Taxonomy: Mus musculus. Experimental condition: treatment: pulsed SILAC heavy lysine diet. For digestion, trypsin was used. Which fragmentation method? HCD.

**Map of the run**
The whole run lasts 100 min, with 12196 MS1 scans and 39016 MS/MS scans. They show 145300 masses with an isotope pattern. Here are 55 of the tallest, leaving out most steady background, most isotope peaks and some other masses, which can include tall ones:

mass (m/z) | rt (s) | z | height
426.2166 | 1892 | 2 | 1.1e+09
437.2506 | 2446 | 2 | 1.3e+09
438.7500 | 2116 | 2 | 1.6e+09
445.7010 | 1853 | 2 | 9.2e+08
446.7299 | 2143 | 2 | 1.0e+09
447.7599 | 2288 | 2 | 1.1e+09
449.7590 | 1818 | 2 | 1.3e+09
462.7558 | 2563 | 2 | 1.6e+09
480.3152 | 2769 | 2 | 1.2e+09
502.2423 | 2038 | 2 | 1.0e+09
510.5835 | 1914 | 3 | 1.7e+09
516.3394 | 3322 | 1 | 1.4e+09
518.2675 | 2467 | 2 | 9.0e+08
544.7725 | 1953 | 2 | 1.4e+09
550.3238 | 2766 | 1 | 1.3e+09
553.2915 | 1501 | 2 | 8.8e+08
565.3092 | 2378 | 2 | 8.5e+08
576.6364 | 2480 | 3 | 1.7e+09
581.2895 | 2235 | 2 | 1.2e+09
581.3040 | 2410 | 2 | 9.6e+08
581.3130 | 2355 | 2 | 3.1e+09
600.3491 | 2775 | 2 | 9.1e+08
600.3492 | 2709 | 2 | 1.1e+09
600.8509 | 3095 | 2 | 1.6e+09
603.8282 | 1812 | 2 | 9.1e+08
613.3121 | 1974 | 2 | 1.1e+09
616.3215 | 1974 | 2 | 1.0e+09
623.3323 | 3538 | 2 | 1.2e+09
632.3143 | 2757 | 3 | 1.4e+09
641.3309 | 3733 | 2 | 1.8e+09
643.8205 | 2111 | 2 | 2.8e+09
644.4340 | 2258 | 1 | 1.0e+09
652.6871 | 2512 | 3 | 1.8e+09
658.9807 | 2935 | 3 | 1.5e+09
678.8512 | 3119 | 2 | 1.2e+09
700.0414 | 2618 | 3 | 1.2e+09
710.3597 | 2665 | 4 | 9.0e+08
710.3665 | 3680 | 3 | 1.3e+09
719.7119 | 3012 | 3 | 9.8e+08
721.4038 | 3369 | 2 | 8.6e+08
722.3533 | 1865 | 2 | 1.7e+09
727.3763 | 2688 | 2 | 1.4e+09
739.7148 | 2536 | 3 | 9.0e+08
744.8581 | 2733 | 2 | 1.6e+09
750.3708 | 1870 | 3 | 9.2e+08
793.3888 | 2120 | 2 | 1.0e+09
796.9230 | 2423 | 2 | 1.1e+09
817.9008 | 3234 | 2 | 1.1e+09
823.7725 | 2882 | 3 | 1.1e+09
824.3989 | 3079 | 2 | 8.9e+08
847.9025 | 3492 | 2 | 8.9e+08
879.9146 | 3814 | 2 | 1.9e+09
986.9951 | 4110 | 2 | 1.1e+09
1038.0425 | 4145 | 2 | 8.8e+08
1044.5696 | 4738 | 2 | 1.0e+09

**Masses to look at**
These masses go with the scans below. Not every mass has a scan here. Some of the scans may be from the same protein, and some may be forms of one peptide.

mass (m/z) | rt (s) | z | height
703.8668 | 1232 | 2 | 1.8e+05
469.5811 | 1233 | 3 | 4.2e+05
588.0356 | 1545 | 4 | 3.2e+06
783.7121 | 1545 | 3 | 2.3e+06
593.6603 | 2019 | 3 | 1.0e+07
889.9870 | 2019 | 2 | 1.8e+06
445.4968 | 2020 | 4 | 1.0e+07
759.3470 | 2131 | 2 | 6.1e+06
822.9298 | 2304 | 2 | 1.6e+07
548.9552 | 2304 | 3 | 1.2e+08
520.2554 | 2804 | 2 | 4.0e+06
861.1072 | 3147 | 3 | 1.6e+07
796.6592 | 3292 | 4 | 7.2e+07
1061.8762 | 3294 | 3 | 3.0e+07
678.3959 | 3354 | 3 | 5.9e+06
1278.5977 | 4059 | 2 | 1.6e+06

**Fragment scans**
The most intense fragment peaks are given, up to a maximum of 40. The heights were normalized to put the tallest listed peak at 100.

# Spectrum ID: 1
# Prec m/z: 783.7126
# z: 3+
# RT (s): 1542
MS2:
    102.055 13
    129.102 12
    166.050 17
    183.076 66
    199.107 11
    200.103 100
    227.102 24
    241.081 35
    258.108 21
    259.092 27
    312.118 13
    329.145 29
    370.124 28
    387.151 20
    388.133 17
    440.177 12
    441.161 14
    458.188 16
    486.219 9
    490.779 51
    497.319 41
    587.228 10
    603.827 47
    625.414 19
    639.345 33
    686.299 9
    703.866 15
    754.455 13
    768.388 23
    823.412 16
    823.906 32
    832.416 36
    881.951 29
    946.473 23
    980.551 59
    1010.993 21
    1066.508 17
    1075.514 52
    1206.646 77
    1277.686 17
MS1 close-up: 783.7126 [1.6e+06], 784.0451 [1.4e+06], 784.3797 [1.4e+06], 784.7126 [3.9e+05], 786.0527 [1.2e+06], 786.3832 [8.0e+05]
Ion assignments:
497.319,y4
625.414,y5 +K
754.455,y6 +E
980.551,y8 +PE
490.779,y8²⁺
1206.646,y10 +PE
603.827,y10²⁺
1277.686,y11 +A
639.345,y11²⁺
703.866,y12²⁺ +E
768.388,y13²⁺ +E
832.416,y14²⁺ +Q
881.951,y15²⁺ +V
946.473,y16²⁺ +E
1010.993,y17²⁺ +E
1075.514,y18²⁺ +E
200.103,b2 +AQ
329.145,b3 +E
458.188,b4 +E
587.228,b5 +E
686.299,b6 +V
129.102,y1-H2O
823.412,y14-H2O²⁺
823.906,y14-NH3²⁺
1066.508,y18-H2O²⁺
183.076,b2-NH3
312.118,b3-NH3
440.177,b4-H2O
441.161,b4-NH3
199.107,internal-PE-CO
227.102,internal-PE
241.081,internal-EE-H2O
258.108,internal-QE
259.092,internal-EE
370.124,internal-EEE-H2O
387.151,internal-QEE
388.133,internal-EEE
486.219,internal-EEVQ
102.055,Imm-E
Likeliest peptide: AQEEEVQEEAPEPEEKPRPK 0.99
From: a variant or close relative of Troponin T, fast skeletal muscle (Tnnt3, Q9QZ47)

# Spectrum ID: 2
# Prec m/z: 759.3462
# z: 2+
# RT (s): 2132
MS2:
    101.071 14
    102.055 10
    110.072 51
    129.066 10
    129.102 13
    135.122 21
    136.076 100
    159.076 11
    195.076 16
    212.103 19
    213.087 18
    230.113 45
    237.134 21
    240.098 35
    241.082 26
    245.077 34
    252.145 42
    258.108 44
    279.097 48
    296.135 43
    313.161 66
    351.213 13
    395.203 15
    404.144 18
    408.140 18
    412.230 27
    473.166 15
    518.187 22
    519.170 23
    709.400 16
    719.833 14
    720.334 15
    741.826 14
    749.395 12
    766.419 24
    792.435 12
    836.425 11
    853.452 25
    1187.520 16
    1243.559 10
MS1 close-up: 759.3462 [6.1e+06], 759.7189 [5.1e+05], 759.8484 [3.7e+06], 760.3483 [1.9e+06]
Ion assignments:
313.161,y2 +HR[Deamidated]
412.230,y3 +V
709.400,y6 +PSI
766.419,y7 +G
853.452,y8 +S
258.108,b2 +QE
159.076,y1-NH3
296.135,y2-NH3
395.203,y3-NH3
749.395,y7-NH3
836.425,y8-NH3
1243.559,y11-NH3
240.098,b2-H2O
241.082,b2-NH3
404.144,b3-NH3
518.187,b4-H2O
519.170,b4-NH3
1187.520,b11-H2O
101.071,a1
230.113,a2
237.134,internal-VH
245.077,internal-DE
279.097,internal-YD
408.140,internal-EYD
102.055,Imm-E
110.072,Imm-H
136.076,Imm-Y
Likeliest peptide: QEYDESGPSIVHR[Deamidated] 0.90
From: Actin, cytoplasmic 2 (Actg1, P63260) (or a close relative)

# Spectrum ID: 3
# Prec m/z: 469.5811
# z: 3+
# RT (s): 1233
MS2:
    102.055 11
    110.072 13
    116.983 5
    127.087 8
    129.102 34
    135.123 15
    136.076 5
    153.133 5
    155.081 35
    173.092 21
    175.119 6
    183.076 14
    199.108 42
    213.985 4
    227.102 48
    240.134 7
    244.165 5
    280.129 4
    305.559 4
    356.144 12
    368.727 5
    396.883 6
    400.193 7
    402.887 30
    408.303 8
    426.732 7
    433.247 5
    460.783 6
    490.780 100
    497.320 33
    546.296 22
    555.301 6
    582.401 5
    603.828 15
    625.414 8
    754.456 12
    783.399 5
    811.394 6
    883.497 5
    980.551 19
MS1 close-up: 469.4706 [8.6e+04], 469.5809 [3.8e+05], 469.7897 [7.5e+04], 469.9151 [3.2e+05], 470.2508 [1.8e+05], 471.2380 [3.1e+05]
Relative to scan 1, this peptide measures about 942.39 Da lighter. Shared peaks include that scan's y4, y5, y6, y8, y8²⁺ and y10²⁺.
Ion assignments:
244.165,y2 +PK
497.320,y4 +PR
625.414,y5 +K
754.456,y6 +E
883.497,y7 +E
980.551,y8 +P
490.780,y8²⁺
555.301,y9²⁺ +E
603.828,y10²⁺ +P
402.887,y10³⁺
129.102,y1-H2O
368.727,y6-H2O²⁺
433.247,y7-H2O²⁺
546.296,y9-H2O²⁺
183.076,b2-H2O
280.129,b3-H2O
102.055,a1
173.092,a2
199.108,internal-PE-CO
227.102,internal-PE
356.144,internal-EPE
Likeliest peptide: EAPEPEEKPRPK 0.99
From: a variant or close relative of Troponin T, fast skeletal muscle (Tnnt3, Q9QZ47)

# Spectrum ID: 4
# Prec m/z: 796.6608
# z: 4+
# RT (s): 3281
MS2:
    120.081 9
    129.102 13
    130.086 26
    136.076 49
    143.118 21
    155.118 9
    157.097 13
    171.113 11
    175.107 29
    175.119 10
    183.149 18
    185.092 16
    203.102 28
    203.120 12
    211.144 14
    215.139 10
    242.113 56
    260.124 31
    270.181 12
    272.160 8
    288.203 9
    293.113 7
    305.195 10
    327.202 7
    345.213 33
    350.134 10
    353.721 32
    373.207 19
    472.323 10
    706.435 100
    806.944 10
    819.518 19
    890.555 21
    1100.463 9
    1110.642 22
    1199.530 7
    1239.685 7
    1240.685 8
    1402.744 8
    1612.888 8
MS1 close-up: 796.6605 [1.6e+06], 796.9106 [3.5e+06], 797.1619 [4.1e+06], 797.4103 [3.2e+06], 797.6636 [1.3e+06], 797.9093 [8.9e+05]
Ion assignments:
175.119,y1 +R
288.203,y2 +L
472.323,y4 +AI
305.195,y5²⁺ +H
706.435,y6 +P
353.721,y6²⁺
819.518,y7 +L
890.555,y8 +A
1110.642,y10 +GY
1239.685,y11 +E
1402.744,y12 +Y
1612.888,y14 +PI
806.944,y14²⁺
203.102,b2 +TT
260.124,b3 +G
373.207,b4 +I
185.092,b2-H2O
242.113,b3-H2O
175.107,a2
345.213,a4
129.102,internal-GV-CO
143.118,internal-GI-CO
157.097,internal-GV
171.113,internal-GI
183.149,internal-PI-CO
211.144,internal-PI
270.181,internal-GIV
272.160,internal-TGI
293.113,internal-YE
350.134,internal-YEG
136.076,Imm-Y
1240.685,y11 iso1
Likeliest peptide: TTGIVMDSGDGVTHTVPIYEGYALPHAILR 0.90
From: Actin, cytoplasmic 2 (Actg1, P63260) (or a close relative)

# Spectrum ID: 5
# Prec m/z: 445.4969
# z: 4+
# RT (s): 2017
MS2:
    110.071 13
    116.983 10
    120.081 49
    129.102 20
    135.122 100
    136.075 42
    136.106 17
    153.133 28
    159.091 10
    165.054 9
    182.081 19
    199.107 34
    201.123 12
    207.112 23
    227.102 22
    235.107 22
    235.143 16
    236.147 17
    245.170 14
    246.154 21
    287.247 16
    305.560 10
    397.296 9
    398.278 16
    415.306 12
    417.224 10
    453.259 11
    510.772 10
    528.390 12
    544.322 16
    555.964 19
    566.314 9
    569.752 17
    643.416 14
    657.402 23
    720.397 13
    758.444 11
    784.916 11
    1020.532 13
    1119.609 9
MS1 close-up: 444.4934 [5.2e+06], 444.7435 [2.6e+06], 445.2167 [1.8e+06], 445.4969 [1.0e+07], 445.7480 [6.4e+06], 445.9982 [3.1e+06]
Ion assignments:
153.133,y1 +K[Label:13C(6)]
287.247,y2 +K[Label:13C(6)]
415.306,y3 +Q
528.390,y4 +I
643.416,y5 +D
758.444,y6 +D
453.259,y7²⁺ +F
1020.532,y8 +D
510.772,y8²⁺
1119.609,y9 +V
720.397,y12²⁺ +GEK[Label:13C(6)]
784.916,y13²⁺ +E
555.964,y14³⁺ +P
417.224,y14⁴⁺
135.122,y1-H2O
136.106,y1-NH3
397.296,y3-H2O
398.278,y3-NH3
120.081,Imm-F
Likeliest peptide: IPEGEK[Label:13C(6)]VDFDDIQK[Label:13C(6)]K[Label:13C(6)] 0.99
From: Troponin T, fast skeletal muscle (Tnnt3, Q9QZ47)

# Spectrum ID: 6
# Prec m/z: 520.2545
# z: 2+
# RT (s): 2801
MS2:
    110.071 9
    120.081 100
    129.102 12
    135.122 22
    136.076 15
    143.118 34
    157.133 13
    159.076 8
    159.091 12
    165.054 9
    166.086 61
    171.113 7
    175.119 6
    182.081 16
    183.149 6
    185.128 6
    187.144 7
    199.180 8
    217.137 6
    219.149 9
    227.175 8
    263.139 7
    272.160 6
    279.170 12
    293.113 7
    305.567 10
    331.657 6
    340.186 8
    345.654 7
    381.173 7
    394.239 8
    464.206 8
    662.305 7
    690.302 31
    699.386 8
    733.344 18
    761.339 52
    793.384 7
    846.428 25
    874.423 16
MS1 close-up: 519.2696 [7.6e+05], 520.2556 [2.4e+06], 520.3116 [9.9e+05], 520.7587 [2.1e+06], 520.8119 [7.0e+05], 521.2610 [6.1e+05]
Ion assignments:
166.086,y1 +F
279.170,y2 +L
464.206,b3 +FRC[Carbamidomethyl]
690.302,b5 +PE
345.654,b5²⁺
761.339,b6 +A
381.173,b6²⁺
874.423,b7 +L
662.305,a5
733.344,a6
846.428,a7
157.133,internal-AL-CO
185.128,internal-AL
120.081,Imm-F
Likeliest peptide: FRC[Carbamidomethyl]PEALF 0.45; FRC[Carbamidomethyl]PEAIF 0.45
The sequence fits with Ile and with Leu.
From: Actin, cytoplasmic 2 (Actg1, P63260) (or a close relative)

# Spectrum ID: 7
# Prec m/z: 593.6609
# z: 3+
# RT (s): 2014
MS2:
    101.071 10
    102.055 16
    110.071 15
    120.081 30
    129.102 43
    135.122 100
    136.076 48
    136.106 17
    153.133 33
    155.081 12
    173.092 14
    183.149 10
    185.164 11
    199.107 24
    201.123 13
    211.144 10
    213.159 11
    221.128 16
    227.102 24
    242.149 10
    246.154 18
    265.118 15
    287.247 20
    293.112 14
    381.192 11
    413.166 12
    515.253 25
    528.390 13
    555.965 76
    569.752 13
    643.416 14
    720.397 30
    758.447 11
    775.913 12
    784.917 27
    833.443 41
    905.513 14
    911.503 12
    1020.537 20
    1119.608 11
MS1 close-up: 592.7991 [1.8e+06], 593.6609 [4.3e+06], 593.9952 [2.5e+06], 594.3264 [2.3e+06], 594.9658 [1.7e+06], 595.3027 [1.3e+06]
Same neutral mass as scan 5, in a different charge state and at about the same time. Recurring here: that scan's y4, y5, y6, y8, y9, y12²⁺, y13²⁺ and y14³⁺.
Ion assignments:
153.133,y1 +K[Label:13C(6)]
287.247,y2 +K[Label:13C(6)]
528.390,y4 +IQ
643.416,y5 +D
758.447,y6 +D
905.513,y7 +F
1020.537,y8 +D
1119.608,y9 +V
720.397,y12²⁺ +GEK[Label:13C(6)]
784.917,y13²⁺ +E
833.443,y14²⁺ +P
555.965,y14³⁺
211.144,b2 +IP
135.122,y1-H2O
136.106,y1-NH3
775.913,y13-H2O²⁺
183.149,a2
413.166,internal-PEGE
101.071,Imm-Q
102.055,Imm-E
120.081,Imm-F
Likeliest peptide: IPEGEK[Label:13C(6)]VDFDDIQK[Label:13C(6)]K[Label:13C(6)] 0.99
From: Troponin T, fast skeletal muscle (Tnnt3, Q9QZ47)

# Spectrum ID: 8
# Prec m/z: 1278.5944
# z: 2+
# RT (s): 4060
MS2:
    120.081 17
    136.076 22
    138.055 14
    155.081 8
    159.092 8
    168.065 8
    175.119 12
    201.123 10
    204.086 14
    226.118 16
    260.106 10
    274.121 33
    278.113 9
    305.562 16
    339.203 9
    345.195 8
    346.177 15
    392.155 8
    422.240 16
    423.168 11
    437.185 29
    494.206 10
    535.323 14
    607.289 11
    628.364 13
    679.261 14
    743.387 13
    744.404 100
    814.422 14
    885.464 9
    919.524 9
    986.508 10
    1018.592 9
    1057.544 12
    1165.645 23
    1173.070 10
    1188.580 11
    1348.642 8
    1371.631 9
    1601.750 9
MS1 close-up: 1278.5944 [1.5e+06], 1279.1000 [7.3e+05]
Ion assignments:
743.387,y7
814.422,y8 +A
885.464,y9 +A
986.508,y10 +T
1057.544,y11 +A
1188.580,y12 +M
274.121,b2 +LC[Carbamidomethyl]
437.185,b3 +Y
607.289,b5 +VA
423.168,internal-C[Carbamidomethyl]YV
494.206,internal-C[Carbamidomethyl]YVA
120.081,Imm-F
136.076,Imm-Y
Likeliest peptide: LC[Carbamidomethyl]YVALDFEQEMATAASSSSLEK[Label:13C(6)] 0.90
From: Actin, cytoplasmic 2 (Actg1, P63260) (or a close relative)

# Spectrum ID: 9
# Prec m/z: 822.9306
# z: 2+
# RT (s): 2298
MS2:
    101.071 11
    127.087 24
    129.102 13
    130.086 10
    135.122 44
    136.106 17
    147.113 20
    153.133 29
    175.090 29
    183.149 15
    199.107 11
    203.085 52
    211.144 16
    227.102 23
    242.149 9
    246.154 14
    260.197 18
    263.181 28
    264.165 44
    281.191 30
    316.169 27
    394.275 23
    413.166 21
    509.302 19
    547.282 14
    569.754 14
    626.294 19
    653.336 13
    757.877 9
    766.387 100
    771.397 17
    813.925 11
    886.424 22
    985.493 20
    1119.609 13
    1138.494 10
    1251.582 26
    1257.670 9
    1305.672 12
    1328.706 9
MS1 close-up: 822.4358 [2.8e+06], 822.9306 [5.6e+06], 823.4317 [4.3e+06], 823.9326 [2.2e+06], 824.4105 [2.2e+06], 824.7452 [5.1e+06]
Compared with scan 5, the neutral mass is about 134.11 Da lighter. Recurring here: that scan's y1. Moved by the same mass: that scan's y3 to 281.191 (y2 here), y4 to 394.275 (y3 here), y5 to 509.302 (y4 here), y8 to 886.424 (y7 here), y9 to 985.493 (y8 here).
Ion assignments:
153.133,y1 +K[Label:13C(6)]
281.191,y2 +Q
394.275,y3 +I
509.302,y4 +D
771.397,y6 +FD
886.424,y7 +D
985.493,y8 +V
1119.609,y9 +K[Label:13C(6)]
1305.672,y11 +GE
653.336,y11²⁺
766.387,y13²⁺ +PE
211.144,b2 +IP
1251.582,b11
626.294,b11²⁺
135.122,y1-H2O
136.106,y1-NH3
263.181,y2-H2O
264.165,y2-NH3
757.877,y13-NH3²⁺
183.149,a2
813.925,parent-H2O²⁺
199.107,internal-PE-CO
227.102,internal-PE
242.149,internal-IQ
413.166,internal-PEGE
547.282,internal-PEGEK[Label:13C(6)]
101.071,Imm-Q
Likeliest peptide: IPEGEK[Label:13C(6)]VDFDDIQK[Label:13C(6)] 0.99
From: Troponin T, fast skeletal muscle (Tnnt3, Q9QZ47)

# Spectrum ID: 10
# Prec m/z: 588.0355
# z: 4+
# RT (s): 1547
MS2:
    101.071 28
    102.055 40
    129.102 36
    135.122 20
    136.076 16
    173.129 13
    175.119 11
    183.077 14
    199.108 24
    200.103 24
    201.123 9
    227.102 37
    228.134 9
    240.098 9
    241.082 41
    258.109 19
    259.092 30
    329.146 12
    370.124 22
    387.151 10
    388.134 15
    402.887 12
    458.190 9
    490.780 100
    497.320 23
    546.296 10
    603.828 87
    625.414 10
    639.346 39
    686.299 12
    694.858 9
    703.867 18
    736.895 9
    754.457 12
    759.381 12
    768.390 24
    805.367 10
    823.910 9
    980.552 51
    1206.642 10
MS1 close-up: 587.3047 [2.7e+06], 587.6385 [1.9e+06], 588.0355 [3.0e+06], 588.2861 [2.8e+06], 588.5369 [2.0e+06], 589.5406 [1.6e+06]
The same neutral mass as scan 1, at another charge and at about the same time. The peaks in common include scan 1's y6, y8, y8²⁺, y10, y10²⁺, y11²⁺, y12²⁺ and y13²⁺.
Ion assignments:
497.320,y4
625.414,y5 +K
754.457,y6 +E
980.552,y8 +PE
490.780,y8²⁺
1206.642,y10 +PE
603.828,y10²⁺
402.887,y10³⁺
639.346,y11²⁺ +A
703.867,y12²⁺ +E
768.390,y13²⁺ +E
200.103,b2 +AQ
329.146,b3 +E
458.190,b4 +E
686.299,b6 +EV
129.102,y1-H2O
546.296,y9-H2O²⁺
694.858,y12-H2O²⁺
759.381,y13-H2O²⁺
823.910,y14-NH3²⁺
183.077,b2-NH3
199.108,internal-PE-CO
227.102,internal-PE
228.134,internal-VQ
240.098,internal-QE-H2O
241.082,internal-EE-H2O
258.109,internal-QE
259.092,internal-EE
370.124,internal-EEE-H2O
387.151,internal-QEE
388.134,internal-EEE
101.071,Imm-Q
102.055,Imm-E
Likeliest peptide: AQEEEVQEEAPEPEEKPRPK 0.99
From: a variant or close relative of Troponin T, fast skeletal muscle (Tnnt3, Q9QZ47)

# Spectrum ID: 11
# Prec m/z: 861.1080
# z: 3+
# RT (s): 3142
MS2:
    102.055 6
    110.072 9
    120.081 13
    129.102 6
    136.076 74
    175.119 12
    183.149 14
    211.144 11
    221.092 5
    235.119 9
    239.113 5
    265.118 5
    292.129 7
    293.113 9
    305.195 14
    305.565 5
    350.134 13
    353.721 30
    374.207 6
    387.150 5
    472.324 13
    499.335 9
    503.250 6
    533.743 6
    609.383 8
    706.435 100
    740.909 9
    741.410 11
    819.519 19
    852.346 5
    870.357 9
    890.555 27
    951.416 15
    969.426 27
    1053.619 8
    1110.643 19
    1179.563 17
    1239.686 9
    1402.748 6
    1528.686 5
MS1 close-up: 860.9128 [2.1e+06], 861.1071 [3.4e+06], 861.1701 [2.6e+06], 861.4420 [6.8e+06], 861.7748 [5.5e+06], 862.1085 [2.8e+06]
Compared with scan 4, the neutral mass is about 602.31 Da lighter. Shared peaks include scan 4's y5²⁺, y6, y6²⁺, y7, y8, y10, y11 and y12.
Ion assignments:
175.119,y1 +R
472.324,y4 +AIL
609.383,y5 +H
305.195,y5²⁺
706.435,y6 +P
353.721,y6²⁺
819.519,y7 +L
890.555,y8 +A
1053.619,y9 +Y
1110.643,y10 +G
1239.686,y11 +E
1402.748,y12 +Y
870.357,b9
969.426,b10 +V
533.743,b11²⁺ +P
1179.563,b12 +I
1528.686,b15 +YEG
852.346,b9-H2O
951.416,b10-H2O
183.149,internal-PI-CO
211.144,internal-PI
221.092,internal-GY
235.119,internal-PH
239.113,internal-TH
265.118,internal-YE-CO
292.129,internal-GYA
293.113,internal-YE
350.134,internal-YEG
374.207,internal-PIY
503.250,internal-PIYE
102.055,Imm-E
110.072,Imm-H
136.076,Imm-Y
Likeliest peptide: DSGDGVTHTVPIYEGYALPHAILR 0.99
From: Actin, cytoplasmic 2 (Actg1, P63260) (or a close relative)

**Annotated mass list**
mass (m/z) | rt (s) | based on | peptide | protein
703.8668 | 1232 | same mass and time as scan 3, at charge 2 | EAPEPEEKPRPK | a variant or close relative of Tnnt3
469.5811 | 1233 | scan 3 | EAPEPEEKPRPK | a variant or close relative of Tnnt3
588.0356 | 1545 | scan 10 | AQEEEVQEEAPEPEEKPRPK | a variant or close relative of Tnnt3
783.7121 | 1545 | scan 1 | AQEEEVQEEAPEPEEKPRPK | a variant or close relative of Tnnt3
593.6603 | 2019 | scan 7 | IPEGEK[Label:13C(6)]VDFDDIQK[Label:13C(6)]K[Label:13C(6)] | Tnnt3
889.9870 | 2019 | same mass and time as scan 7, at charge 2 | IPEGEK[Label:13C(6)]VDFDDIQK[Label:13C(6)]K[Label:13C(6)] | Tnnt3
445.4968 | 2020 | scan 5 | IPEGEK[Label:13C(6)]VDFDDIQK[Label:13C(6)]K[Label:13C(6)] | Tnnt3
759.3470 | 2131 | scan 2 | QEYDESGPSIVHR[Deamidated] | Actg1 (or a close relative)
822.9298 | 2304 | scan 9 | IPEGEK[Label:13C(6)]VDFDDIQK[Label:13C(6)] | Tnnt3
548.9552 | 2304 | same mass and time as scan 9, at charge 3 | IPEGEK[Label:13C(6)]VDFDDIQK[Label:13C(6)] | Tnnt3
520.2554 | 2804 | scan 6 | FRC[Carbamidomethyl]PEALF (I or L uncertain) | Actg1 (or a close relative)
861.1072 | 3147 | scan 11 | DSGDGVTHTVPIYEGYALPHAILR | Actg1 (or a close relative)
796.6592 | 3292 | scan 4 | TTGIVMDSGDGVTHTVPIYEGYALPHAILR | Actg1 (or a close relative)
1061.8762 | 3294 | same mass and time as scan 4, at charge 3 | TTGIVMDSGDGVTHTVPIYEGYALPHAILR | Actg1 (or a close relative)
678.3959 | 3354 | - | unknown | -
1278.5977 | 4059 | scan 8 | LC[Carbamidomethyl]YVALDFEQEMATAASSSSLEK[Label:13C(6)] | Actg1 (or a close relative)

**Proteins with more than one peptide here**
- Scans 1, 3, 5, 7, 9 and 10: 4 peptides of Troponin T, fast skeletal muscle (Tnnt3, Q9QZ47) or of its close relatives.
- Scans 2, 4, 6, 8 and 11: 5 peptides of Actin, cytoplasmic 2 (Actg1, P63260). These scans cover residues 148-177, 216-238, 255-262 and 360-372 of its 375 residues. Each could also come from a close relative.